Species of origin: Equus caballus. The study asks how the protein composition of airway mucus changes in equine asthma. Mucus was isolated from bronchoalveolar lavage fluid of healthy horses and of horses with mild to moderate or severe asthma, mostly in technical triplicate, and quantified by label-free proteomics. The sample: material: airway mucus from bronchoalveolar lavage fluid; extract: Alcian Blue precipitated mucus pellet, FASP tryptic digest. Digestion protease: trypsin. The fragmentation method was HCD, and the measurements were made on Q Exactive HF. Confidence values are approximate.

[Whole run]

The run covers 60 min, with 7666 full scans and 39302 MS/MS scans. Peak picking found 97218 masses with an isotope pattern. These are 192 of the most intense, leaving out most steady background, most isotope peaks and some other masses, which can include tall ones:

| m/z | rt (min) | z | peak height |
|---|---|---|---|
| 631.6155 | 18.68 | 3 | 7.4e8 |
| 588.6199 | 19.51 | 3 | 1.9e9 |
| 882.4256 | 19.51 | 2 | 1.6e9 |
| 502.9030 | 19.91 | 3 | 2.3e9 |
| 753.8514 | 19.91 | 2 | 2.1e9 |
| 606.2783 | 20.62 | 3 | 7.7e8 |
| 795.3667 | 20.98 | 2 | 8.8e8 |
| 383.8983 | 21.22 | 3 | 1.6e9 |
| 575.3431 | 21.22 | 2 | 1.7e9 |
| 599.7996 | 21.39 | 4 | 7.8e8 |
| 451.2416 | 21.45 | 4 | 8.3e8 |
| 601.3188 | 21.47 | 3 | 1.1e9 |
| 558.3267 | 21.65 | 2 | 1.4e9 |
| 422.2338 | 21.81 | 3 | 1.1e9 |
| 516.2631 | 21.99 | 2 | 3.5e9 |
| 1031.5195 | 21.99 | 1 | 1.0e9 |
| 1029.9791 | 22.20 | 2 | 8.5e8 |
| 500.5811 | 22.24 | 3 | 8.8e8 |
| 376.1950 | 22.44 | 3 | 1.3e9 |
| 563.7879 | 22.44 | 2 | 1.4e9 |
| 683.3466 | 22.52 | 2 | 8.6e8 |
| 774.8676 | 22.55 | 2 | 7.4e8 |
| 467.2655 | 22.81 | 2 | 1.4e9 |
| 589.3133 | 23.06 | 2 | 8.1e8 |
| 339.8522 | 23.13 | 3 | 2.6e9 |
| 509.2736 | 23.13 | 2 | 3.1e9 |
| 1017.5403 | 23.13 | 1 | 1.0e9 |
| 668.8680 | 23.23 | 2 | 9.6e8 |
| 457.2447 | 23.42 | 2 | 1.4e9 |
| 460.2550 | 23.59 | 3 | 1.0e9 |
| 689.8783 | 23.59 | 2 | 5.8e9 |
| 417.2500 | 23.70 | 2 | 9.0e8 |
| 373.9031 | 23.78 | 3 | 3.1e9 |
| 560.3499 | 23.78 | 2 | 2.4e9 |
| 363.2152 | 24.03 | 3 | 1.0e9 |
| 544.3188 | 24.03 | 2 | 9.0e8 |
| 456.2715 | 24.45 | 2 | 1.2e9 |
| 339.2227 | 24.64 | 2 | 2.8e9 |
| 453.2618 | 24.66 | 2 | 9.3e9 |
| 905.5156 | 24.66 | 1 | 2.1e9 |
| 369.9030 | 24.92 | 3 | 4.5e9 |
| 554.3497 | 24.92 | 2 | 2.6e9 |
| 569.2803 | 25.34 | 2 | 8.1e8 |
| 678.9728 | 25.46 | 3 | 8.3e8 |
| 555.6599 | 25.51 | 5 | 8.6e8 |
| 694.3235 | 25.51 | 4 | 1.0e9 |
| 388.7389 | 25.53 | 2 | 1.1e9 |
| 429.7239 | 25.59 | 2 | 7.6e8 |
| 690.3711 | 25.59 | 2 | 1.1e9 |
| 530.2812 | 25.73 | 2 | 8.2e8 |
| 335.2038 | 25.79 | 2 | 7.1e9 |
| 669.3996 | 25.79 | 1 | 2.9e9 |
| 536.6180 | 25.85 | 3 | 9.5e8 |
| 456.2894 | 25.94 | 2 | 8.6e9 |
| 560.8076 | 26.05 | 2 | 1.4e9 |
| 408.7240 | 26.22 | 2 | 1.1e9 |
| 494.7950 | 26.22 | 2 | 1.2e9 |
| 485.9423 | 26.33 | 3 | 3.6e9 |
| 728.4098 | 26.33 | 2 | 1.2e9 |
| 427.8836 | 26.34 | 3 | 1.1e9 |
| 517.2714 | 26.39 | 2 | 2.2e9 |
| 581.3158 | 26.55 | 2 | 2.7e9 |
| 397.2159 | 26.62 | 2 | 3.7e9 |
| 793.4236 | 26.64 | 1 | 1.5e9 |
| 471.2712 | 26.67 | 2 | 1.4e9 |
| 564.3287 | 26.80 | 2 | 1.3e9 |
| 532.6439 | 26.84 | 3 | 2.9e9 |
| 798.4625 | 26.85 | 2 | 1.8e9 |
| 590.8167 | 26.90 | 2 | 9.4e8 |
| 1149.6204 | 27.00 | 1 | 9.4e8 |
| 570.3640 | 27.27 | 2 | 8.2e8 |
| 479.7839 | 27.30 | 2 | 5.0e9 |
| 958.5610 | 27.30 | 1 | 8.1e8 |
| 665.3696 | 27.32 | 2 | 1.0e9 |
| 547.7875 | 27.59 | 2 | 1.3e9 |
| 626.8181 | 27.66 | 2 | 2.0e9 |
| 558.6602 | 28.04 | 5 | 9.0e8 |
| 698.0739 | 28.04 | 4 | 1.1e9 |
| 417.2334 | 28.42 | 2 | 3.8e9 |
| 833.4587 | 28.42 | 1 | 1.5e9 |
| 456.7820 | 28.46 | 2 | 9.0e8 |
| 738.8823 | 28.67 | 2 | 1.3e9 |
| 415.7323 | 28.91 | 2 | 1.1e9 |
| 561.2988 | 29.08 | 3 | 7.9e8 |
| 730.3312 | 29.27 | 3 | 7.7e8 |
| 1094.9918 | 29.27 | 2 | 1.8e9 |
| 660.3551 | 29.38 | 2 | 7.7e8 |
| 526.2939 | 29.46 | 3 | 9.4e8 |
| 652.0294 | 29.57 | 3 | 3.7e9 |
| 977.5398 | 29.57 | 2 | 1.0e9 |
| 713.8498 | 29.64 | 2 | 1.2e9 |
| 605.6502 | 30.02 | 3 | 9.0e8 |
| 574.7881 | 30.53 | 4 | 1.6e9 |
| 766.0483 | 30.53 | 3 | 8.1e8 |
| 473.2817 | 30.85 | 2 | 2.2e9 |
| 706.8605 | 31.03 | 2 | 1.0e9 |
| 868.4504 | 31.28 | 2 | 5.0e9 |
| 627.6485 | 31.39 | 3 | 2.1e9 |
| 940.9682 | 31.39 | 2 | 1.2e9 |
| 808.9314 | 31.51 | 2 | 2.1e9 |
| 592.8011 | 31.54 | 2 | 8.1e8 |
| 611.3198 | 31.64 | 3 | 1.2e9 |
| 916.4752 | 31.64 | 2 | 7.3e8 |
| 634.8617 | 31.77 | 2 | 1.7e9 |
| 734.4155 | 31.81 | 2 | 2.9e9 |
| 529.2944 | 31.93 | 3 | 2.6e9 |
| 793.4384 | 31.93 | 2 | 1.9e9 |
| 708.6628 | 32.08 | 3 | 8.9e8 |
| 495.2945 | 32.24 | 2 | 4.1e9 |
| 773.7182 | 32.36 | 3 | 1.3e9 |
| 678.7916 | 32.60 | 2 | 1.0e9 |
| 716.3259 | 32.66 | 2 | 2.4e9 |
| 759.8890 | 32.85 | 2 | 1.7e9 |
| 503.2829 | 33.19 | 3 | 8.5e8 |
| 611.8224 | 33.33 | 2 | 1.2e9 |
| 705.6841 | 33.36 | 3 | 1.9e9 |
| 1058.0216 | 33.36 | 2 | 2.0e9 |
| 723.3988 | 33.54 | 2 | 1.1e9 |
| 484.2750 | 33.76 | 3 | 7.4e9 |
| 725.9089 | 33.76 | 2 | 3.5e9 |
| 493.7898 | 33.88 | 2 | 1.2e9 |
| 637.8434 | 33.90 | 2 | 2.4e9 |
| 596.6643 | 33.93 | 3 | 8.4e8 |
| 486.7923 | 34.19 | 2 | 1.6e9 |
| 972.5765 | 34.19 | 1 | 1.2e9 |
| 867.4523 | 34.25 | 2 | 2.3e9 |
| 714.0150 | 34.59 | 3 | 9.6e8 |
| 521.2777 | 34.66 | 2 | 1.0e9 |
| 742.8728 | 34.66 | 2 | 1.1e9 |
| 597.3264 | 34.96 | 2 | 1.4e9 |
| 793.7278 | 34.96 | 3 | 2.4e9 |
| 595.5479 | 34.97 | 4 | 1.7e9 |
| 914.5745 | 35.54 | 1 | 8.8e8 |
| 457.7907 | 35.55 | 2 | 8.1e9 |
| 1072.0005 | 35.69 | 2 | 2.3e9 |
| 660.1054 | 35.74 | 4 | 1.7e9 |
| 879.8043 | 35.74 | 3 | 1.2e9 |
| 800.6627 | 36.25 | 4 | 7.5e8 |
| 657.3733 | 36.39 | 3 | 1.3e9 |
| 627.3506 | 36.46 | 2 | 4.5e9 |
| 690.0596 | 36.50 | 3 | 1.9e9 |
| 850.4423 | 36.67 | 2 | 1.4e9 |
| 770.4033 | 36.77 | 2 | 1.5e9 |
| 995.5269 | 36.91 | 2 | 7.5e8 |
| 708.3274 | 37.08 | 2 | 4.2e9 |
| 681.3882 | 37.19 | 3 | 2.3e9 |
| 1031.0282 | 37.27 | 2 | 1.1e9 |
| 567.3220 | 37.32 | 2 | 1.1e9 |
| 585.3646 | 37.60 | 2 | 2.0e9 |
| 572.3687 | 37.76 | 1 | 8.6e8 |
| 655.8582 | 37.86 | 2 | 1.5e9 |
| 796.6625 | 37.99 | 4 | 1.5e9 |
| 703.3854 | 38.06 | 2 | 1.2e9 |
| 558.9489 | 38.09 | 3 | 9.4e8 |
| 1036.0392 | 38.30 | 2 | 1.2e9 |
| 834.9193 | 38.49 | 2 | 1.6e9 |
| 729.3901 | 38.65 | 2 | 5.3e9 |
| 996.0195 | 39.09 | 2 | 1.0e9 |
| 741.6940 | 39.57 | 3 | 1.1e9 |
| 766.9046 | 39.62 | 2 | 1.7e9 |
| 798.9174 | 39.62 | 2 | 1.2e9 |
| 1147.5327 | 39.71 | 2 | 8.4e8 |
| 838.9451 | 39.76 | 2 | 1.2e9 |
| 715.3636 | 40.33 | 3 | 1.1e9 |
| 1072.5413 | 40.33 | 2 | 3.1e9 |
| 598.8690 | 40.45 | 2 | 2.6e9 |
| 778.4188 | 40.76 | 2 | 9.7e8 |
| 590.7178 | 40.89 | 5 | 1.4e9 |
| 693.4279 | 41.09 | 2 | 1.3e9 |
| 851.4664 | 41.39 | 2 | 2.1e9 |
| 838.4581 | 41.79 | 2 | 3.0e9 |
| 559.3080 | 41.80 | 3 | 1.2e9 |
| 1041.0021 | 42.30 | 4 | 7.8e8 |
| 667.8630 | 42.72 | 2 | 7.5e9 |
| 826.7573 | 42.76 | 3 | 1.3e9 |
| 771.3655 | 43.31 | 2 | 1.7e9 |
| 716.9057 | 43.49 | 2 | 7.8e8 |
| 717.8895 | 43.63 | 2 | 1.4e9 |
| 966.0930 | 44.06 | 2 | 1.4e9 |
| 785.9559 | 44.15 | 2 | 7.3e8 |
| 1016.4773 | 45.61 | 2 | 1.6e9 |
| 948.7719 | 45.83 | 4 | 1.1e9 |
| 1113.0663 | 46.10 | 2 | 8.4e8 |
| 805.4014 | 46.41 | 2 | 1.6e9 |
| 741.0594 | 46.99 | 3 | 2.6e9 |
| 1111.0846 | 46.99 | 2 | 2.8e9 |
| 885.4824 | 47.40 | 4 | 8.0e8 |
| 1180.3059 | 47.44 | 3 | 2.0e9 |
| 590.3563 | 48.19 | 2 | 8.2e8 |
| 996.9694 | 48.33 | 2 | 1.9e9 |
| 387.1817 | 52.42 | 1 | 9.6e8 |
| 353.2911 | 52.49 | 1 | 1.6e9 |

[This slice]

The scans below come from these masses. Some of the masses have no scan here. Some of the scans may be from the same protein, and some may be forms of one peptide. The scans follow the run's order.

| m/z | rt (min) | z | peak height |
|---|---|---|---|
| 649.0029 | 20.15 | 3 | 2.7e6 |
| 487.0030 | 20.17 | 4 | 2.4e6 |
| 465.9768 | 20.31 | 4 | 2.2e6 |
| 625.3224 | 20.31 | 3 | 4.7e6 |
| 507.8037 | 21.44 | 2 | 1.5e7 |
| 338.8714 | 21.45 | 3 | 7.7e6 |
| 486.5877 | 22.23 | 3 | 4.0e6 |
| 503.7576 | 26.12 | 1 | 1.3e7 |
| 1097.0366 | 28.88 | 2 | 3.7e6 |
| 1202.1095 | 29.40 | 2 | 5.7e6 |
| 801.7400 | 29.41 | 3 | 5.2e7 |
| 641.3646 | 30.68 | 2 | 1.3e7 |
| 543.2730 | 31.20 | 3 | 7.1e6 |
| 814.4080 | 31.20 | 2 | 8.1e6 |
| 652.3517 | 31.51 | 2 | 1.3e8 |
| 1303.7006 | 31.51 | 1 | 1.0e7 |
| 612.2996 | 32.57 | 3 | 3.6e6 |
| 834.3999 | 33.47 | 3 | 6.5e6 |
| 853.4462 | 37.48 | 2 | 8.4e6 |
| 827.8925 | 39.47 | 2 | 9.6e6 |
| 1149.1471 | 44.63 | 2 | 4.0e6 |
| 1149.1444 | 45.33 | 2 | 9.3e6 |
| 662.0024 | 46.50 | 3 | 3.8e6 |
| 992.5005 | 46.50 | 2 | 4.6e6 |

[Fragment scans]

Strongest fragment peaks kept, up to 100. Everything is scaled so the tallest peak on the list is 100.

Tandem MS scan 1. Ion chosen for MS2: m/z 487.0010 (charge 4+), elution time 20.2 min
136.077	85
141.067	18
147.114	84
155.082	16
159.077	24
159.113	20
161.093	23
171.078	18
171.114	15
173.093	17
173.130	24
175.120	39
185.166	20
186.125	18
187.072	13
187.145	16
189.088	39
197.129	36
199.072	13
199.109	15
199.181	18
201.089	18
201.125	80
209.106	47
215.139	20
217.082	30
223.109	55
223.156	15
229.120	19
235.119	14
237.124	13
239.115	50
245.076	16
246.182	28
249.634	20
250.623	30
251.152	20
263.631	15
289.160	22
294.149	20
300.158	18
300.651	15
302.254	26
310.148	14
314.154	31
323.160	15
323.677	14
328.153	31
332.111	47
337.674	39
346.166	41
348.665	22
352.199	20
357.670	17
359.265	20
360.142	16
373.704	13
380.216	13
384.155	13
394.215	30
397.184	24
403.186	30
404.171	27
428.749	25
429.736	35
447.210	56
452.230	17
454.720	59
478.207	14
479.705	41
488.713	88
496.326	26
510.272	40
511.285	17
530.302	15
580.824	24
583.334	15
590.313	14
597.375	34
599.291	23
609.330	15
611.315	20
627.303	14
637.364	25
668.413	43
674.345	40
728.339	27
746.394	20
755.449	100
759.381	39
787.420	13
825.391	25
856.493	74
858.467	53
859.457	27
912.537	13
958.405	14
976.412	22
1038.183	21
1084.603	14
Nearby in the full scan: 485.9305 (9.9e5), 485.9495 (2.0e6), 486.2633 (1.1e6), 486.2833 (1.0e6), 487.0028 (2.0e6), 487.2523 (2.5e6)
Assigned peaks: 147.114 (y1) | 209.106 (b2) | 246.182 (y2) | 263.631 (b5-H2O^2+) | 300.158 (internal TPT) | 314.154 (b6-H2O^2+) | 323.160 (b6^2+) | 328.153 (b3-H2O) | 332.111 (internal SED) | 346.166 (b3) | 352.199 (internal THI) | 357.670 (b7-H2O^2+) | 359.265 (y3) | 397.184 (internal SATH) | 428.749 (y8^2+) | 447.210 (b4) | 479.705 (b9-H2O^2+) | 488.713 (b9^2+) | 496.326 (y4) | 597.375 (y5) | 627.303 (b6-H2O) | 668.413 (y6) | 755.449 (y7) | 856.493 (y8) | 958.405 (b9-H2O) | 976.412 (b9) | 1084.603 (y10)
Best hit: AHHTPTSEDLTSATHIVK
Reliability: firm

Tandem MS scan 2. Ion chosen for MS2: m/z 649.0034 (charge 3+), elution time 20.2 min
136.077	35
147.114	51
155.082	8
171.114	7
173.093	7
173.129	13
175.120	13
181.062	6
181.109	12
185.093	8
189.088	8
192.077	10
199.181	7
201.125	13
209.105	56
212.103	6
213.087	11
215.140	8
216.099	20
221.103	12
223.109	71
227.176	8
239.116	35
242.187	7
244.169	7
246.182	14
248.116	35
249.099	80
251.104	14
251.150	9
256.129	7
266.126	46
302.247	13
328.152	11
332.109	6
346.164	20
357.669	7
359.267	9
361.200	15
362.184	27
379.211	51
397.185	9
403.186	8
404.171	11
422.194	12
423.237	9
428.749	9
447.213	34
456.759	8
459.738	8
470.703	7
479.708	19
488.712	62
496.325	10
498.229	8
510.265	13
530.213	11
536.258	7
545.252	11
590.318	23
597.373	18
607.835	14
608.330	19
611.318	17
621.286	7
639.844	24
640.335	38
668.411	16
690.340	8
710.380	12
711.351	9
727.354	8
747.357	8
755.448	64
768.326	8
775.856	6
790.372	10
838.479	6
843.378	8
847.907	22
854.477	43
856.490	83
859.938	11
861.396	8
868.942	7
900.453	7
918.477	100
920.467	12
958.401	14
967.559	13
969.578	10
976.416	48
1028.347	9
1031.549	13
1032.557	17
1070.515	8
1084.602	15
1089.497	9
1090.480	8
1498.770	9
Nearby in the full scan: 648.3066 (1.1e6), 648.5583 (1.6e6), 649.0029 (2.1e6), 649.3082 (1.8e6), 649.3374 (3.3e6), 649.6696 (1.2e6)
The same neutral mass as scan 1, in a different charge state and at about the same time. Shared peaks include that scan's y3, y4, y5, y6, y7, y8, y8^2+ and y10.
Assigned peaks: 147.114 (y1) | 181.109 (a2) | 209.105 (b2) | 246.182 (y2) | 328.152 (b3-H2O) | 332.109 (internal SED) | 346.164 (b3) | 357.669 (b7-H2O^2+) | 359.267 (y3) | 397.185 (internal SATH) | 422.194 (b8-H2O^2+) | 423.237 (internal ATHI) | 428.749 (y8^2+) | 447.213 (b4) | 479.708 (b9-H2O^2+) | 488.712 (b9^2+) | 496.325 (y4) | 530.213 (internal PTSED) | 545.252 (b10^2+) | 597.373 (y5) | 668.411 (y6) | 755.448 (y7) | 838.479 (y8-H2O) | 843.378 (b8-H2O) | 856.490 (y8) | 859.938 (y16-H2O^2+) | 861.396 (b8) | 868.942 (y16^2+) | 958.401 (b9-H2O) | 969.578 (y9) | 976.416 (b9) | 1084.602 (y10) | 1089.497 (b10) | 1498.770 (y14)
Best hit: AHHTPTSEDLTSATHIVK
Reliability: firm

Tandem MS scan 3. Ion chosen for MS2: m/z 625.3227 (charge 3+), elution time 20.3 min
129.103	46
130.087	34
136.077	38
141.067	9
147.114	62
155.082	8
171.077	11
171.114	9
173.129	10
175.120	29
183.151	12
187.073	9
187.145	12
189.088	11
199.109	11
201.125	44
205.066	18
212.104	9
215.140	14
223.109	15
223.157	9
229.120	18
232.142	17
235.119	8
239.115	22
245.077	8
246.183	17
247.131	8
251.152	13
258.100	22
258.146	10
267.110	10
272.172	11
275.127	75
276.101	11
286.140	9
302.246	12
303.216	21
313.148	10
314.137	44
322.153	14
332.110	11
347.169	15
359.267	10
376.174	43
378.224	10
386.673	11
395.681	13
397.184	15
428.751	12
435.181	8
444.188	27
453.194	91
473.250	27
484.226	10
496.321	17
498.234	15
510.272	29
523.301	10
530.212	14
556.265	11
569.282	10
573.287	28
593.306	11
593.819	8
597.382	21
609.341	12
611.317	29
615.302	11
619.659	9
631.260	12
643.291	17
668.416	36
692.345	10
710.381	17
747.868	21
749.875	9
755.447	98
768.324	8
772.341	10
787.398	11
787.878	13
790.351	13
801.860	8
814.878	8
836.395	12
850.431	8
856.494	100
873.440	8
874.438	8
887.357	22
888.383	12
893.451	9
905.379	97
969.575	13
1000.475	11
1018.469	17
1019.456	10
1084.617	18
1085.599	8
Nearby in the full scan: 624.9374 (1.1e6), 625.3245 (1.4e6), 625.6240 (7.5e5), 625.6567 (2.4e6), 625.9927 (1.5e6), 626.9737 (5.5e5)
Compared with scan 1, the neutral mass is about 71.03 Da lighter. Recurring here: scan 1's y3, y4, y5, y6, y7, y8, y8^2+ and y10. Moved by the same mass, divided by the ion's charge: scan 1's b4 to 376.174 (b3 here), b9 to 905.379 (b8 here), b9^2+ to 453.194 (b8^2+ here).
Assigned peaks: 129.103 (y1-H2O) | 130.087 (y1-NH3) | 147.114 (y1) | 171.077 (internal TS-H2O) | 171.114 (internal TP-CO) | 187.145 (internal LT-CO) | 189.088 (internal TS) | 199.109 (internal TP) | 201.125 (internal DL-CO) | 215.140 (internal LT) | 223.157 (internal HI-CO) | 229.120 (internal DL) | 239.115 (internal HT) | 245.077 (internal ED) | 246.183 (y2) | 247.131 (a2) | 251.152 (internal HI) | 275.127 (b2) | 286.140 (internal PTS) | 322.153 (b6-H2O^2+) | 332.110 (internal SED) | 359.267 (y3) | 376.174 (b3) | 378.224 (y7^2+) | 386.673 (b7-H2O^2+) | 395.681 (b7^2+) | 397.184 (internal SATH) | 428.751 (y8^2+) | 444.188 (b8-H2O^2+) | 453.194 (b8^2+) | 496.321 (y4) | 530.212 (internal PTSED) | 556.265 (b5-H2O) | 597.382 (y5) | 643.291 (b6-H2O) | 668.416 (y6) | 755.447 (y7) | 772.341 (b7-H2O) | 790.351 (b7) | 814.878 (b15^2+) | 856.494 (y8) | 887.357 (b8-H2O) | 905.379 (b8) | 969.575 (y9) | 1018.469 (b9) | 1084.617 (y10)
Best hit: HHTPTSEDLTSATHIVK
Reliability: firm

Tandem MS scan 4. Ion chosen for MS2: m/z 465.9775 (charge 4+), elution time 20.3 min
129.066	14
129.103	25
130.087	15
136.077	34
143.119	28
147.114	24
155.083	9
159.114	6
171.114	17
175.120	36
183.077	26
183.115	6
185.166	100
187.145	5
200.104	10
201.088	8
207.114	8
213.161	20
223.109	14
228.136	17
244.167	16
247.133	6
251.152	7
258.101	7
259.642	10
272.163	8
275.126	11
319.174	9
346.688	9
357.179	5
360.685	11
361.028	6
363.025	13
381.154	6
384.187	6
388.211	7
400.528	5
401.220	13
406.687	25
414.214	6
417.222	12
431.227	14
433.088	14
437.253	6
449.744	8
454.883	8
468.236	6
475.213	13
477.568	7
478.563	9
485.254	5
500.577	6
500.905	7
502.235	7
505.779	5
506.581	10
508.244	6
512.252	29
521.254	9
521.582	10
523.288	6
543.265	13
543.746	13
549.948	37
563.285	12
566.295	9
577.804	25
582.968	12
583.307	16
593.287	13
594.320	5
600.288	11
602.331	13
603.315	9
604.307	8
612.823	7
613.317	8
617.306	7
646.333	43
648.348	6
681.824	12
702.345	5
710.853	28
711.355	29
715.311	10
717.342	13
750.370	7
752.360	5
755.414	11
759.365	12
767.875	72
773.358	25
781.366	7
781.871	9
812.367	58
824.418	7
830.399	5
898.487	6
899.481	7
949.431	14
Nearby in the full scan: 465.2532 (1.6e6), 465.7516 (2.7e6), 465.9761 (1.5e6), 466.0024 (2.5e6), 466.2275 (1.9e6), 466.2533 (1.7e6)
Assigned peaks: 136.077 (imm Y) | 175.120 (y1) | 183.077 (b2-H2O) | 200.104 (internal GAA) | 201.088 (b2) | 228.136 (internal AVG) | 272.163 (a3) | 319.174 (y3) | 357.179 (b4) | 388.211 (internal LHH) | 400.528 (y11^3+) | 406.687 (y8^2+) | 414.214 (internal YLH) | 454.883 (y12^3+) | 475.213 (y9^2+) | 478.563 (y13^3+) | 485.254 (internal AYLH) | 502.235 (y14^3+) | 521.254 (y15^3+) | 543.265 (y5) | 543.746 (y10^2+) | 593.287 (b12-H2O^2+) | 600.288 (y11^2+) | 681.824 (y12^2+) | 715.311 (y7) | 717.342 (y13^2+) | 781.366 (y15^2+) | 781.871 (y15^2+ isotope) | 812.367 (y8) | 949.431 (y9)
Best hit: [Acetyl]-SAVGAAYLHHPGDSHSGR
Reliability: firm

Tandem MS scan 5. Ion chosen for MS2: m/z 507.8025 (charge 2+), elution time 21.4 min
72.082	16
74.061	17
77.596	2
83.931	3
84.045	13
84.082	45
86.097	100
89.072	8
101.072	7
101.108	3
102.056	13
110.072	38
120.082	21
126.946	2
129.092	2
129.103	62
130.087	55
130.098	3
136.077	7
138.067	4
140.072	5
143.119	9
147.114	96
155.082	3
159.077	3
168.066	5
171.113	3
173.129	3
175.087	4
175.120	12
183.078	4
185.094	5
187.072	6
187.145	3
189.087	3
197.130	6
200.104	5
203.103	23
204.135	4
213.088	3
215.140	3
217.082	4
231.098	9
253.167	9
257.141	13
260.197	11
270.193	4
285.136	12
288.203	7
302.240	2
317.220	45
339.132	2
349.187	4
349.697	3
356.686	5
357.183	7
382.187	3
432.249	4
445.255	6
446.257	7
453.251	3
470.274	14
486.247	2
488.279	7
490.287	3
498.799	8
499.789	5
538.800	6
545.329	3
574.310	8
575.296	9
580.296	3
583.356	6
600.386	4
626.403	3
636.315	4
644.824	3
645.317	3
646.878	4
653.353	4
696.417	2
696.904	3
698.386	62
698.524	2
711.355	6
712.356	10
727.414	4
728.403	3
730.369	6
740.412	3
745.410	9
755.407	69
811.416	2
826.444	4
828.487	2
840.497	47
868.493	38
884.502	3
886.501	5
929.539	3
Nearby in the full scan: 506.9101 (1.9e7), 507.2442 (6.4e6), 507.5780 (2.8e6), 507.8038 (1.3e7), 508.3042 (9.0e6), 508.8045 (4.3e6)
Assigned peaks: 84.045 (imm E-H2O) | 84.082 (imm K-NH3) | 86.097 (imm L/I) | 101.108 (imm K) | 102.056 (imm E) | 129.103 (y1-H2O) | 130.087 (y1-NH3) | 143.119 (internal GL-CO) | 147.114 (y1) | 171.113 (internal GL) | 253.167 (b2-NH3) | 260.197 (y2) | 270.193 (b2) | 317.220 (y3) | 349.697 (b6^2+) | 432.249 (y4) | 453.251 (b4-NH3) | 470.274 (b4) | 498.799 (p-H2O^2+) | 545.329 (y5) | 583.356 (b5) | 698.386 (b6) | 727.414 (a7) | 745.410 (y7) | 755.407 (b7) | 840.497 (a8) | 868.493 (b8)
Best hit: LRAEIDGLK
Reliability: firm

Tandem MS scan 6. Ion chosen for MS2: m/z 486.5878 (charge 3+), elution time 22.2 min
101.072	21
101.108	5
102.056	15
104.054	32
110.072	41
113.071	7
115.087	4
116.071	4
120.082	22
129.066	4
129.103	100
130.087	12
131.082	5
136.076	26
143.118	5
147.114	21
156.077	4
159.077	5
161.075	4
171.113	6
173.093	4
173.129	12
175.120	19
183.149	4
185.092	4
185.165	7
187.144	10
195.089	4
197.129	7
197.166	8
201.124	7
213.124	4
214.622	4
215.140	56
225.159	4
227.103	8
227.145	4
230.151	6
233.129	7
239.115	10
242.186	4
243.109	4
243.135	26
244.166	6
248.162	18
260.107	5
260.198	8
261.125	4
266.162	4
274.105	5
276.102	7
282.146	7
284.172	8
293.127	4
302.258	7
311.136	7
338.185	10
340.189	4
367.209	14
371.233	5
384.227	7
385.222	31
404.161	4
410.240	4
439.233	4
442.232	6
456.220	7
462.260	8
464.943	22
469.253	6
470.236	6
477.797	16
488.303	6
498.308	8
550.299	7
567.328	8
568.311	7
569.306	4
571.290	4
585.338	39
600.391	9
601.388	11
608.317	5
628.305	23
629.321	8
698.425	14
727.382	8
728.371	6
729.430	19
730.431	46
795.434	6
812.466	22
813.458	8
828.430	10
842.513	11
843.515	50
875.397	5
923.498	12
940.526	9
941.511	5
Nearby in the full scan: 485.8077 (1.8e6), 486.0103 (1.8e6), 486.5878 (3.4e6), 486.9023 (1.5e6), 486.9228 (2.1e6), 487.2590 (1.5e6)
Assigned peaks: 101.072 (imm Q) | 101.108 (imm K) | 102.056 (imm E) | 104.054 (imm M) | 110.072 (imm H) | 116.071 (y2-NH3^2+) | 129.103 (y1-H2O) | 130.087 (y1-NH3) | 147.114 (y1) | 215.140 (a2) | 230.151 (y2-H2O) | 243.135 (b2) | 248.162 (y2) | 274.105 (internal ESG) | 276.102 (internal SGM) | 338.185 (internal SIH) | 367.209 (y3-H2O) | 385.222 (y3) | 404.161 (internal SGMQ) | 439.233 (internal SIHT) | 498.308 (y4) | 567.328 (y5-H2O) | 568.311 (y5-NH3) | 585.338 (y5) | 608.317 (y11^2+) | 698.425 (y6) | 795.434 (y7-NH3) | 812.466 (y7) | 923.498 (y8-NH3) | 940.526 (y8)
Best hit: LESGMQNLSIHTK
Reliability: firm
Another precursor seems to contribute: GTKPPSPYATLTVGDATHK (4+, m/z 486.01): 159.077 (b2) | 284.172 (y2) | 384.227 (b4) | 571.290 (y5) | 628.305 (y6) | 727.382 (y7) | 828.430 (b8) | 941.511 (y9)

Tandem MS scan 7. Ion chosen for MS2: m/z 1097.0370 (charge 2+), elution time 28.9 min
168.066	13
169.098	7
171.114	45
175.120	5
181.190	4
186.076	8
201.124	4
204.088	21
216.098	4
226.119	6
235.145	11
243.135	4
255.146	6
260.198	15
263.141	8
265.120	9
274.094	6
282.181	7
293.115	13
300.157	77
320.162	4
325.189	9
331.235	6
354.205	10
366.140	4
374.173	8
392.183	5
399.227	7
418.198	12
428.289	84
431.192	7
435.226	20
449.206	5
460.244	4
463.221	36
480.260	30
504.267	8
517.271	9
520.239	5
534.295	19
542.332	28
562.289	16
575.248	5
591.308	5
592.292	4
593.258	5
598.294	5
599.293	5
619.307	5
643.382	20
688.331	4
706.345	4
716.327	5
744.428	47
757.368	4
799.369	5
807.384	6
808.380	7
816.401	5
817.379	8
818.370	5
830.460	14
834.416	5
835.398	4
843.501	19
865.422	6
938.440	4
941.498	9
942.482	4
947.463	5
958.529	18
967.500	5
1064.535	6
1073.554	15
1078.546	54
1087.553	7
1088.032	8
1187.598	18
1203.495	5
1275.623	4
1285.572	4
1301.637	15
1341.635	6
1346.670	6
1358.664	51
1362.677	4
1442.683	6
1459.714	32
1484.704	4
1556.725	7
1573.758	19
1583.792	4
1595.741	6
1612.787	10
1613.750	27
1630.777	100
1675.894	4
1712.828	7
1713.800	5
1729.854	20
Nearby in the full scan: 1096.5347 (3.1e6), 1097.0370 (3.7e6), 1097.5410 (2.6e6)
Assigned peaks: -
Best hit: no confident match

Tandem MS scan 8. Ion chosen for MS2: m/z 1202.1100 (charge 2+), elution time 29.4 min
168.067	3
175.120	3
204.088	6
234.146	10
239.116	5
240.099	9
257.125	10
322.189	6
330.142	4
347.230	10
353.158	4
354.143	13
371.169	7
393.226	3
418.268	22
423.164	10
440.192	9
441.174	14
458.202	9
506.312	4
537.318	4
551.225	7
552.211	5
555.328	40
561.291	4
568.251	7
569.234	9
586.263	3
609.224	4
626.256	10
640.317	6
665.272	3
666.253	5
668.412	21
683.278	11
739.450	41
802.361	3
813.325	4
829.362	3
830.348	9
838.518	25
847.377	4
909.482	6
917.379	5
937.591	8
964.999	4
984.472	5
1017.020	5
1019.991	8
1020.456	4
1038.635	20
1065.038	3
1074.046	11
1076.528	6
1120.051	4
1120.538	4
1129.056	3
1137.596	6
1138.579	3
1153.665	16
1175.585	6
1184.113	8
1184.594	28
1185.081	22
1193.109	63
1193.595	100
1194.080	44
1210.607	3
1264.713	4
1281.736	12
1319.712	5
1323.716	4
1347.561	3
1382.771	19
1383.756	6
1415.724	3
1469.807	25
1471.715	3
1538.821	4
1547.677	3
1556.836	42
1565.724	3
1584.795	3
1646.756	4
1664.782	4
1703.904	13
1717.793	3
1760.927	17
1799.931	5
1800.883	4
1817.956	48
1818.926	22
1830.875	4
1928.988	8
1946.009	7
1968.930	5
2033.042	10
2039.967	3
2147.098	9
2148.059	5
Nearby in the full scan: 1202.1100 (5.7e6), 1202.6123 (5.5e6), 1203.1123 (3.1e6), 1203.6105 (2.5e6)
Assigned peaks: 234.146 (y2) | 239.116 (b2-H2O) | 240.099 (b2-NH3) | 257.125 (b2) | 322.189 (internal ALH) | 330.142 (internal QNS) | 347.230 (y3) | 353.158 (b3-H2O) | 354.143 (b3-NH3) | 371.169 (b3) | 393.226 (internal ALHA) | 418.268 (y4) | 440.192 (b4-H2O) | 441.174 (b4-NH3) | 458.202 (b4) | 537.318 (y5-H2O) | 555.328 (y5) | 568.251 (b5-H2O) | 569.234 (b5-NH3) | 586.263 (b5) | 626.256 (b6-NH3) | 668.412 (y6) | 683.278 (b7-NH3) | 739.450 (y7) | 829.362 (b8-H2O) | 830.348 (b8-NH3) | 838.518 (y8) | 847.377 (b8) | 909.482 (y18^2+) | 917.379 (b9-NH3) | 937.591 (y9) | 964.999 (y19-NH3^2+) | 984.472 (b19-H2O^2+) | 1017.020 (y20^2+) | 1019.991 (b20-H2O^2+) | 1038.635 (y10) | 1065.038 (y21-H2O^2+) | 1074.046 (y21^2+) | 1076.528 (b21-H2O^2+) | 1120.051 (b22-H2O^2+) | 1120.538 (b22-NH3^2+) | 1129.056 (b22^2+) | 1153.665 (y11) | 1193.109 (p-H2O^2+) | 1193.595 (p-NH3^2+) | 1281.736 (y12) | 1347.561 (b13-H2O) | 1382.771 (y13) | 1469.807 (y14) | 1538.821 (y15-H2O) | 1547.677 (b15-H2O) | 1556.836 (y15) | 1646.756 (b16-H2O) | 1703.904 (y16) | 1717.793 (b17-H2O) | 1760.927 (y17) | 1799.931 (y18-H2O) | 1817.956 (y18) | 1830.875 (b18-H2O) | 1928.988 (y19-NH3) | 1946.009 (y19) | 1968.930 (b19-NH3) | 2033.042 (y20) | 2039.967 (b20-NH3) | 2147.098 (y21)
Best hit: QQNSQGGFSSTQDTVVALHALSK
Reliability: firm

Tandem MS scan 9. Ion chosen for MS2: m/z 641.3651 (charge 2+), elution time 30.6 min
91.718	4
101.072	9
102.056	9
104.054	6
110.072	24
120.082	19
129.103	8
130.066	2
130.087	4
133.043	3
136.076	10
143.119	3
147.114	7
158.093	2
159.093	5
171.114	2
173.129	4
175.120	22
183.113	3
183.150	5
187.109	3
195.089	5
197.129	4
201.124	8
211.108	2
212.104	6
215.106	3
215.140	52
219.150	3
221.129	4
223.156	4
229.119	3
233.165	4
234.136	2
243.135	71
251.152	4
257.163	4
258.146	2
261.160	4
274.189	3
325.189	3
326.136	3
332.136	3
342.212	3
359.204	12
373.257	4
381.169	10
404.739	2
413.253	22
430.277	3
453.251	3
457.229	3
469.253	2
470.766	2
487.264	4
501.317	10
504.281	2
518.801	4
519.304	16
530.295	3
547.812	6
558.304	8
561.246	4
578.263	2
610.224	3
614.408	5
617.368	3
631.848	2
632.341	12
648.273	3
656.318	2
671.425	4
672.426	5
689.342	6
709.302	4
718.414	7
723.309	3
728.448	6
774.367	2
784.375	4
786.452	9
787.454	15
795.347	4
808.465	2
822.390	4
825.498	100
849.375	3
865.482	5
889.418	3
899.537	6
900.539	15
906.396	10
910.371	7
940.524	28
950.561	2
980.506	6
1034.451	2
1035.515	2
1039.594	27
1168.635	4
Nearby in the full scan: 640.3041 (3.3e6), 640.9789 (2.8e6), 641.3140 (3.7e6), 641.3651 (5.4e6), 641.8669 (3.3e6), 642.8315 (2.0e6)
Assigned peaks: 101.072 (imm Q) | 102.056 (imm E) | 158.093 (y1-NH3) | 175.120 (y1) | 201.124 (internal EV-CO) | 211.108 (internal EV-H2O) | 212.104 (internal PN) | 215.140 (a2) | 229.119 (internal EV) | 243.135 (b2) | 257.163 (y2-NH3) | 274.189 (y2) | 325.189 (internal PNI) | 373.257 (y3) | 404.739 (y7-NH3^2+) | 413.253 (y7^2+) | 453.251 (internal PNIQ) | 457.229 (b4) | 470.766 (y8^2+) | 501.317 (y4) | 728.448 (y6) | 808.465 (y7-NH3) | 825.498 (y7) | 940.524 (y8) | 1039.594 (y9) | 1168.635 (y10)
Best hit: LEVDPNIQVVR
Reliability: firm

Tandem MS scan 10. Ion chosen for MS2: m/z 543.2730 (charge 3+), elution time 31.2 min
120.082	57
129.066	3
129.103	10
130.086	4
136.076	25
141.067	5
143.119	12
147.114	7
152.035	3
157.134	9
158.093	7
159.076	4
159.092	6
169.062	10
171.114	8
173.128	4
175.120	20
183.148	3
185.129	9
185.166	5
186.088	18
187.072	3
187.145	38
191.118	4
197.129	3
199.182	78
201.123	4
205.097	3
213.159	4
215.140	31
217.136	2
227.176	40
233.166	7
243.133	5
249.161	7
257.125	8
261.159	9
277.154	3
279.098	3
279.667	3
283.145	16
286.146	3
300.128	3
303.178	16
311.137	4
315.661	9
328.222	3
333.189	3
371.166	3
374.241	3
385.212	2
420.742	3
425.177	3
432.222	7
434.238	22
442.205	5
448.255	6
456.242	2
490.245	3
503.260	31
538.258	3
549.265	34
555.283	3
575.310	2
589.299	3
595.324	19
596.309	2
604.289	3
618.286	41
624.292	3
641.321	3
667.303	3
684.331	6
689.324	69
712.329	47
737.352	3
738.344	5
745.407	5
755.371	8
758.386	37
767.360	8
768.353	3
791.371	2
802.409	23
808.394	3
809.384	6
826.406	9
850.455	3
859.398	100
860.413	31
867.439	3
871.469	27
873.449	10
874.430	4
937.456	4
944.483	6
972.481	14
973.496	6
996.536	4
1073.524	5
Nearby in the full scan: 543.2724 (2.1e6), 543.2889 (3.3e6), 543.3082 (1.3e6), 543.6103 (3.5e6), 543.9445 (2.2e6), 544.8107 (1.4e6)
Assigned peaks: 158.093 (a2) | 169.062 (b2-NH3) | 175.120 (y1) | 186.088 (b2) | 257.125 (internal NAA) | 300.128 (b3) | 303.178 (y2) | 371.166 (b4) | 385.212 (internal AALE) | 425.177 (b5-NH3) | 432.222 (y3) | 442.205 (b5) | 503.260 (y4) | 538.258 (b6-NH3) | 555.283 (b6) | 618.286 (y5) | 667.303 (b7-NH3) | 684.331 (b7) | 689.324 (y6) | 737.352 (b8-H2O) | 738.344 (b8-NH3) | 755.371 (b8) | 802.409 (y7) | 808.394 (b9-H2O) | 809.384 (b9-NH3) | 826.406 (b9) | 873.449 (y8) | 944.483 (y9) | 1073.524 (y10)
Best hit: GQNAALEAAIADAEQR
Reliability: good

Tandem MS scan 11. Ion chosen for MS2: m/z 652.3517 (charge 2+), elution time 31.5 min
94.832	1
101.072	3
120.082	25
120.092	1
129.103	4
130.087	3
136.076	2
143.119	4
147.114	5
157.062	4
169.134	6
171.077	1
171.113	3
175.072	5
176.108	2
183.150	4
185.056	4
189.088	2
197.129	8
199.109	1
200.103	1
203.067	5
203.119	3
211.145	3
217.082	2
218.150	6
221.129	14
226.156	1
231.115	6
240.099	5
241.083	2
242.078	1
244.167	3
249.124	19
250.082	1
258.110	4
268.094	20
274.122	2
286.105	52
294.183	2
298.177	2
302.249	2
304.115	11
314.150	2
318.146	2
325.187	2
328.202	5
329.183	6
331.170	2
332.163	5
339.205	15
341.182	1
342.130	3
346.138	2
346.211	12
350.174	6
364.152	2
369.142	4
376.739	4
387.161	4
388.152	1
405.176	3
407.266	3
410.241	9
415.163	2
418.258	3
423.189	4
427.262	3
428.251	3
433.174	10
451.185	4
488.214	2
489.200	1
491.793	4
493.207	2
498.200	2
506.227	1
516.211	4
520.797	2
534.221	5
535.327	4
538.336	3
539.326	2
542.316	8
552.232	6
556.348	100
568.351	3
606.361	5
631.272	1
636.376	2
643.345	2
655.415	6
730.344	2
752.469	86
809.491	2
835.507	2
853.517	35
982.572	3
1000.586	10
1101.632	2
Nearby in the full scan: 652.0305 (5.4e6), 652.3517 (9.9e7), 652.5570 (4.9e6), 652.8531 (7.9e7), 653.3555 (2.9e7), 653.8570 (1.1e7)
Assigned peaks: 101.072 (imm Q) | 120.082 (imm F) | 129.103 (y1-H2O) | 130.087 (y1-NH3) | 147.114 (y1) | 169.134 (internal PV-CO) | 171.077 (internal ST-H2O) | 171.113 (internal TP-CO) | 175.072 (a2) | 183.150 (internal PI-CO) | 185.056 (b2-H2O) | 189.088 (internal ST) | 197.129 (internal PV) | 199.109 (internal TP) | 200.103 (internal QA) | 203.067 (b2) | 211.145 (internal PI) | 218.150 (y2) | 221.129 (internal TF-CO) | 231.115 (internal TF-H2O) | 249.124 (internal TF) | 286.105 (b3-H2O) | 294.183 (internal PVP) | 298.177 (internal TPV) | 304.115 (b3) | 328.202 (y3-H2O) | 329.183 (y3-NH3) | 332.163 (internal TFT-H2O) | 339.205 (internal PIQ) | 346.211 (y3) | 350.174 (internal TFT) | 376.739 (y7^2+) | 407.266 (internal PVPI) | 410.241 (internal PIQA) | 418.258 (y8-H2O^2+) | 423.189 (a4) | 427.262 (y8^2+) | 433.174 (b4-H2O) | 451.185 (b4) | 491.793 (y9-H2O^2+) | 534.221 (b5-H2O) | 535.327 (internal PVPIQ) | 539.326 (y5-NH3) | 542.316 (y10-H2O^2+) | 552.232 (b5) | 556.348 (y5) | 606.361 (internal PVPIQA) | 631.272 (b6-H2O) | 643.345 (p-H2O^2+) | 655.415 (y6) | 730.344 (b7-H2O) | 752.469 (y7) | 835.507 (y8-H2O) | 853.517 (y8) | 982.572 (y9-H2O) | 1000.586 (y9) | 1101.632 (y10)
Best hit: DSTFTPVPIQAK
Reliability: firm

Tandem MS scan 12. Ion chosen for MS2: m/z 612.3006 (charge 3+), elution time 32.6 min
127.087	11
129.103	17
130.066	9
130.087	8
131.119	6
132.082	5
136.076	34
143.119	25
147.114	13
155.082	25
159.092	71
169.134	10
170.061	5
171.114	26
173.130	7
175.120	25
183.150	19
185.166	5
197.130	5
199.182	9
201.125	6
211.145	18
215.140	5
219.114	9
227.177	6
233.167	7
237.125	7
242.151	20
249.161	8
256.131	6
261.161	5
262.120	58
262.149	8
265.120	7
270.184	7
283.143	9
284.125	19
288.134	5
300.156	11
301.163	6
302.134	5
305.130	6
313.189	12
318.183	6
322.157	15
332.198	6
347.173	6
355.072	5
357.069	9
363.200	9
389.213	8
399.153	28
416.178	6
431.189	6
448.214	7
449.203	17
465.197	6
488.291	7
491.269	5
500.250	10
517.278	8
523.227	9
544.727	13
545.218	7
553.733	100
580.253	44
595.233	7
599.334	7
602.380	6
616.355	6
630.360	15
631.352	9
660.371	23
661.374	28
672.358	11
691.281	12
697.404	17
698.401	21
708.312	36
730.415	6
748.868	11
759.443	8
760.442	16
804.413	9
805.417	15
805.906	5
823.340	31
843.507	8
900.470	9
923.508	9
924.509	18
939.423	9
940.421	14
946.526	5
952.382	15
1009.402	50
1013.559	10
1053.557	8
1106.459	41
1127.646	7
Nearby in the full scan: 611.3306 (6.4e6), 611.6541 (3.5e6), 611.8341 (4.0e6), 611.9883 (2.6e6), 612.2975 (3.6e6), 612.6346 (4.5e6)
Assigned peaks: 175.120 (y1) | 242.151 (b2) | 262.120 (y4^2+) | 262.149 (y2) | 270.184 (internal LGV) | 284.125 (internal PGE) | 313.189 (b3) | 318.183 (internal FLG) | 332.198 (internal AFL) | 347.173 (internal QAF) | 363.200 (y3) | 399.153 (internal PGED) | 523.227 (y4) | 544.727 (y10-H2O^2+) | 545.218 (y10-NH3^2+) | 553.733 (y10^2+) | 580.253 (y5) | 630.360 (b6) | 691.281 (y6-NH3) | 708.312 (y6) | 823.340 (y7) | 952.382 (y8) | 1009.402 (y9) | 1106.459 (y10)
Best hit: LQAFLGVPGEDQGC[Carbamidomethyl]TSR
Reliability: firm

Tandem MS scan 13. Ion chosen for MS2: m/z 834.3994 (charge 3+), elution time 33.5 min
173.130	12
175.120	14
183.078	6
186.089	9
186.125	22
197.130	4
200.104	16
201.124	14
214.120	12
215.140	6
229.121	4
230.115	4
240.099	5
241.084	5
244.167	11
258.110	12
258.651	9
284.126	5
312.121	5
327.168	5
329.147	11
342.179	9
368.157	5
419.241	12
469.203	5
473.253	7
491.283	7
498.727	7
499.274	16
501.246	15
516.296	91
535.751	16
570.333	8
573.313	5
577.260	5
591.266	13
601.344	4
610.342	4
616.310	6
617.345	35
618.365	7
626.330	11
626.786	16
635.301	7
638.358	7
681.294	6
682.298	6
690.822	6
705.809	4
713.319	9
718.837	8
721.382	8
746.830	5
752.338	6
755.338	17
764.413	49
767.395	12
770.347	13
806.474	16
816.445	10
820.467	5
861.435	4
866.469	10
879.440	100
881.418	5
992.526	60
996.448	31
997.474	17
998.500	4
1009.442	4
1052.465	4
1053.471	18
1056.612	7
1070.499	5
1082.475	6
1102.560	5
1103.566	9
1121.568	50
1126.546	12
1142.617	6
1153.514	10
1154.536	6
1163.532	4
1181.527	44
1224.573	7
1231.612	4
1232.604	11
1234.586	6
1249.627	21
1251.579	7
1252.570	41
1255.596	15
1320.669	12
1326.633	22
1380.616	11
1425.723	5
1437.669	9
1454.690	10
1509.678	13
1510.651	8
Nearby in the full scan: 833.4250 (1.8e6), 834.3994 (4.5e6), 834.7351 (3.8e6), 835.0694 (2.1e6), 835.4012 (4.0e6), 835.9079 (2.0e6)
Assigned peaks: 173.130 (a2) | 175.120 (y1) | 186.089 (internal GQ) | 200.104 (internal QA) | 201.124 (b2) | 229.121 (internal ID) | 230.115 (internal QE-CO) | 240.099 (internal QE-H2O) | 258.110 (internal QE) | 258.651 (y4^2+) | 284.126 (internal GPE) | 329.147 (internal AQE) | 419.241 (y3) | 473.253 (a4) | 498.727 (b9^2+) | 499.274 (y4-NH3) | 501.246 (b4) | 516.296 (y4) | 591.266 (b11^2+) | 616.310 (y10-H2O^2+) | 617.345 (y5) | 626.786 (b12^2+) | 682.298 (b13-NH3^2+) | 690.822 (b13^2+) | 746.830 (b14-NH3^2+) | 752.338 (b7-H2O) | 755.338 (b14^2+) | 764.413 (y6) | 770.347 (b7) | 861.435 (y7-H2O) | 879.440 (y7) | 992.526 (y8) | 996.448 (b9) | 1053.471 (b10) | 1103.566 (y9-H2O) | 1121.568 (y9) | 1181.527 (b11) | 1224.573 (a12) | 1231.612 (y10-H2O) | 1232.604 (y10-NH3) | 1249.627 (y10) | 1252.570 (b12) | 1320.669 (y11) | 1380.616 (b13) | 1509.678 (b14)
Best hit: VTYHPDGPEGQAQEIDFTPPFR
Reliability: firm
Another precursor seems to contribute: NVQAEEMVEFSSGLK (2+, m/z 834.40): 214.120 (b2) | 342.179 (b3) | 491.283 (y5) | 638.358 (y6) | 767.395 (y7) | 866.469 (y8) | 1126.546 (y10) | 1255.596 (y11) | 1326.633 (y12) | 1454.690 (y13)

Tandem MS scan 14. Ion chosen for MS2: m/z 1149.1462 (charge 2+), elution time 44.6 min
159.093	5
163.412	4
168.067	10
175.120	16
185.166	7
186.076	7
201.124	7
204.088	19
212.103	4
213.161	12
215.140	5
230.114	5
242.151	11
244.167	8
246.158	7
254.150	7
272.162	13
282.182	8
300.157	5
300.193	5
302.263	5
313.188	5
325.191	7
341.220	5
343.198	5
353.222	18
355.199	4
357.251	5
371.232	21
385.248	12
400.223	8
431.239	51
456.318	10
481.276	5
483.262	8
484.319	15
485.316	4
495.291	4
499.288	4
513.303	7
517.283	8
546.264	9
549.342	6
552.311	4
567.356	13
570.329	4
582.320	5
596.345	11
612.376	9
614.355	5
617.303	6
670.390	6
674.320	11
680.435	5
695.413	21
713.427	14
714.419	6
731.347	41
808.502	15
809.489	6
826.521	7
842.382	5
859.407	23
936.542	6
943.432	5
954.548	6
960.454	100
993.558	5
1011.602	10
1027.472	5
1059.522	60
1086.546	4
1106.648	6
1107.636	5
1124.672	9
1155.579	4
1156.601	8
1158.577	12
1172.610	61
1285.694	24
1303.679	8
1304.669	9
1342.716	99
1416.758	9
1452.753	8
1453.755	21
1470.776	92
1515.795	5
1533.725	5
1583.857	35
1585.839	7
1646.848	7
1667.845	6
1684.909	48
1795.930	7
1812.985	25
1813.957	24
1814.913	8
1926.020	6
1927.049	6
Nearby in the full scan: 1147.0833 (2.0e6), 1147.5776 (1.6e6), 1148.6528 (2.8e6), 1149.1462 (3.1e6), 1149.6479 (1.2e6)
Assigned peaks: 175.120 (y1) | 185.166 (a2) | 201.124 (internal LS) | 212.103 (internal QT-H2O) | 213.161 (b2) | 215.140 (internal TI) | 230.114 (internal QT) | 242.151 (internal LQ) | 246.158 (y2) | 254.150 (internal LSA-H2O) | 272.162 (internal LSA) | 282.182 (b3-H2O) | 300.193 (b3) | 313.188 (internal ALQ) | 325.191 (internal LQT-H2O) | 343.198 (internal LQT) | 353.222 (b4-H2O) | 371.232 (b4) | 385.248 (internal LSAL) | 400.223 (internal SALQ) | 431.239 (y4) | 456.318 (a5) | 484.319 (b5) | 546.264 (y5) | 612.376 (b6) | 617.303 (y6) | 674.320 (y7) | 695.413 (b7-H2O) | 713.427 (b7) | 731.347 (y8) | 808.502 (b8-H2O) | 809.489 (b8-NH3) | 842.382 (y9-NH3) | 859.407 (y9) | 943.432 (y10-NH3) | 960.454 (y10) | 1059.522 (y11) | 1107.636 (b11-NH3) | 1124.672 (b11) | 1155.579 (y12-NH3) | 1172.610 (y12) | 1285.694 (y13) | 1342.716 (y14) | 1452.753 (y15-H2O) | 1453.755 (y15-NH3) | 1470.776 (y15) | 1583.857 (y16) | 1684.909 (y17) | 1795.930 (y18-NH3) | 1812.985 (y18)
Best hit: VLSALQTIQGLLVTQGGAN[Deamidated]GQAR selected as M+1
Reliability: good

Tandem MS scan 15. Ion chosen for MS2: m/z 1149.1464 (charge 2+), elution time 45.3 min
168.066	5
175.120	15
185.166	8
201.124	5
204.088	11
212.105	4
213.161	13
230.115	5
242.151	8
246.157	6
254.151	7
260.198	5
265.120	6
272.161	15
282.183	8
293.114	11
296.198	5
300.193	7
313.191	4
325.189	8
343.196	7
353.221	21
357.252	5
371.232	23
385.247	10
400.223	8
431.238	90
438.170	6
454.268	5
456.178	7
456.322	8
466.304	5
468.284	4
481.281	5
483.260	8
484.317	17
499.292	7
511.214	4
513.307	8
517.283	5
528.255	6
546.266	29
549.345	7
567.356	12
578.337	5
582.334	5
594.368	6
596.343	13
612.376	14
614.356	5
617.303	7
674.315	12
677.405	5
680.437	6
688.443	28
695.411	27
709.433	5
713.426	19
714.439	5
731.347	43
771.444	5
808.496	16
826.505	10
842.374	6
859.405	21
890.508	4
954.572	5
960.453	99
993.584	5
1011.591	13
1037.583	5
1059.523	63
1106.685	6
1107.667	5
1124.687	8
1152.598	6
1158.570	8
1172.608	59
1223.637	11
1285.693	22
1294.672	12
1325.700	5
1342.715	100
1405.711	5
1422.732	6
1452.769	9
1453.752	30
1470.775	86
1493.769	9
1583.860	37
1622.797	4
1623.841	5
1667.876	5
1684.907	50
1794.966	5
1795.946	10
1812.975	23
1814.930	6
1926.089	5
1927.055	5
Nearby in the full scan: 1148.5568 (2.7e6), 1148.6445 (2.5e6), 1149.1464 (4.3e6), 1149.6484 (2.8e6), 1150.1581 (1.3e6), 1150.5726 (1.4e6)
Assigned peaks: 175.120 (y1) | 185.166 (a2) | 201.124 (internal LS) | 212.105 (internal QT-H2O) | 213.161 (b2) | 230.115 (internal QT) | 242.151 (internal LQ) | 246.157 (y2) | 254.151 (internal LSA-H2O) | 272.161 (internal LSA) | 282.183 (b3-H2O) | 300.193 (b3) | 313.191 (internal ALQ) | 353.221 (b4-H2O) | 371.232 (b4) | 385.247 (internal LSAL) | 400.223 (internal SALQ) | 431.238 (y4) | 456.322 (a5) | 466.304 (b5-H2O) | 484.317 (b5) | 546.266 (y5) | 594.368 (b6-H2O) | 612.376 (b6) | 617.303 (y6) | 695.411 (b7-H2O) | 713.426 (b7) | 731.347 (y8) | 808.496 (b8-H2O) | 826.505 (b8) | 842.374 (y9-NH3) | 859.405 (y9) | 954.572 (b9) | 960.453 (y10) | 993.584 (b10-H2O) | 1011.591 (b10) | 1059.523 (y11) | 1172.608 (y12) | 1285.693 (y13) | 1325.700 (y14-NH3) | 1342.715 (y14) | 1452.769 (y15-H2O) | 1453.752 (y15-NH3) | 1470.775 (y15) | 1583.860 (y16) | 1667.876 (y17-NH3) | 1684.907 (y17) | 1794.966 (y18-H2O) | 1795.946 (y18-NH3) | 1812.975 (y18)
Best hit: VLSALQTIQGLLVTQGGAN[Deamidated]GQAR selected as M+1
Reliability: good

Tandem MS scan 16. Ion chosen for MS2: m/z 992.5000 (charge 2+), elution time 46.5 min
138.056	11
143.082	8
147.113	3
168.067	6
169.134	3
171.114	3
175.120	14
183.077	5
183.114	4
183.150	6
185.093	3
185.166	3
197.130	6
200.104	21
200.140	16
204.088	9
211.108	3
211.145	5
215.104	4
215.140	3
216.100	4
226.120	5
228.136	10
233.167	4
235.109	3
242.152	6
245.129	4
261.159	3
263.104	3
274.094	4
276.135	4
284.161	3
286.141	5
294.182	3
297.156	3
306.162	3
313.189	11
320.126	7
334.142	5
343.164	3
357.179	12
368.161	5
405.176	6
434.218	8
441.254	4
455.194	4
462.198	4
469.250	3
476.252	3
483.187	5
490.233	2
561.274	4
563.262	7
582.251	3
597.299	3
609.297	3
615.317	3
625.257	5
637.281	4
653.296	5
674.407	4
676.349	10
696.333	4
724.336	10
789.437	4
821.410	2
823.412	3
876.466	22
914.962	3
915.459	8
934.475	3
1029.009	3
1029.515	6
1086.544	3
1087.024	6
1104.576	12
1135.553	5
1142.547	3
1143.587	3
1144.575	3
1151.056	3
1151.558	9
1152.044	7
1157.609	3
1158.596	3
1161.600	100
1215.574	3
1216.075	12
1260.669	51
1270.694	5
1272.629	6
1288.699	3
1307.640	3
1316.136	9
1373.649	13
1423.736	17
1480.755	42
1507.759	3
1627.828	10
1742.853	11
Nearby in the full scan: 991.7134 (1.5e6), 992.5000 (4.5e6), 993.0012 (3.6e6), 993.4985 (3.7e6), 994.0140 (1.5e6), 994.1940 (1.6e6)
Assigned peaks: 143.082 (b2) | 171.114 (internal AV) | 175.120 (y1) | 215.104 (internal VD) | 235.109 (internal DF-CO) | 242.152 (b3) | 263.104 (internal DF) | 286.141 (internal AVD) | 306.162 (y2) | 320.126 (internal DFG) | 357.179 (b4) | 368.161 (internal FGY) | 434.218 (y3) | 483.187 (internal DFGY) | 561.274 (b6) | 563.262 (y4) | 676.349 (y5) | 724.336 (b7) | 789.437 (y6) | 823.412 (b8) | 876.466 (y7) | 1104.576 (y9) | 1143.587 (y10-H2O) | 1144.575 (y10-NH3) | 1161.600 (y10) | 1260.669 (y11) | 1423.736 (y12) | 1480.755 (y13) | 1627.828 (y14) | 1742.853 (y15)
Best hit: AAVDFGYVGIDSILEQMR
Reliability: firm

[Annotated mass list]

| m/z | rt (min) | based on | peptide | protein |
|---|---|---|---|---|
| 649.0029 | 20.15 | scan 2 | AHHTPTSEDLTSATHIVK | A2M |
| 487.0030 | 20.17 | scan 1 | AHHTPTSEDLTSATHIVK | A2M |
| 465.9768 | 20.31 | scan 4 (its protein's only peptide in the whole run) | [Acetyl]-SAVGAAYLHHPGDSHSGR | COMMD5 (rests on one peptide) |
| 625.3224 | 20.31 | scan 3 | HHTPTSEDLTSATHIVK | A2M |
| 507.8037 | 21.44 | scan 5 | LRAEIDGLK | KRT8 (or a close relative) |
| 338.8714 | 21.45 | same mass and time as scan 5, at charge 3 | LRAEIDGLK | KRT8 (or a close relative) |
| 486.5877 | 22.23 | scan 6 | LESGMQNLSIHTK | KRT8 (or a close relative) |
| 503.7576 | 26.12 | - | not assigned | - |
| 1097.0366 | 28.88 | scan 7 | not assigned | - |
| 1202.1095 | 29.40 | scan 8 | QQNSQGGFSSTQDTVVALHALSK | A2M |
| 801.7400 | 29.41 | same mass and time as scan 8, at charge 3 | QQNSQGGFSSTQDTVVALHALSK | A2M |
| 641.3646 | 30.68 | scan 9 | LEVDPNIQVVR | KRT8 (or a close relative) |
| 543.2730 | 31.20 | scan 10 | GQNAALEAAIADAEQR | KRT8 (or a close relative) |
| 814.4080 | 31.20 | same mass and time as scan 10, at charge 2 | GQNAALEAAIADAEQR | KRT8 (or a close relative) |
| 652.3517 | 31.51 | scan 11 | DSTFTPVPIQAK | AGT |
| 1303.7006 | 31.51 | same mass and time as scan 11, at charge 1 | DSTFTPVPIQAK | AGT |
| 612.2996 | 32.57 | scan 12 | LQAFLGVPGEDQGC[Carbamidomethyl]TSR | AGT |
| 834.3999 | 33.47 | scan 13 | VTYHPDGPEGQAQEIDFTPPFR | KARS1 |
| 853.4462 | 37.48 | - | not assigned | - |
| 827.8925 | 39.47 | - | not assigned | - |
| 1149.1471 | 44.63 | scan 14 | VLSALQTIQGLLVTQGGAN[Deamidated]GQAR selected as M+1 | AGT |
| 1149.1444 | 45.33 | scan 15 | VLSALQTIQGLLVTQGGAN[Deamidated]GQAR selected as M+1 | AGT |
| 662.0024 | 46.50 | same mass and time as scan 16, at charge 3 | AAVDFGYVGIDSILEQMR | SEPTIN9 |
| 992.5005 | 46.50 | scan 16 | AAVDFGYVGIDSILEQMR | SEPTIN9 |

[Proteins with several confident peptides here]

- Scans 1, 2, 3 and 8: 3 peptides of Alpha-2-macroglobulin (A2M, F6RI47). These scans cover residues 1222-1239 and 1244-1266 of its 1476 residues.
- Scans 5, 6, 9 and 10: 4 peptides of Keratin, type II cytoskeletal 8 (KRT8, F6WKL7). These scans cover residues 84-94, 323-347 and 408-420 of its 492 residues.
- Scans 11, 12, 14 and 15: 3 peptides of Angiotensinogen (AGT, F6W4R2). These scans cover residues 80-91, 173-189 and 195-217 of its 499 residues.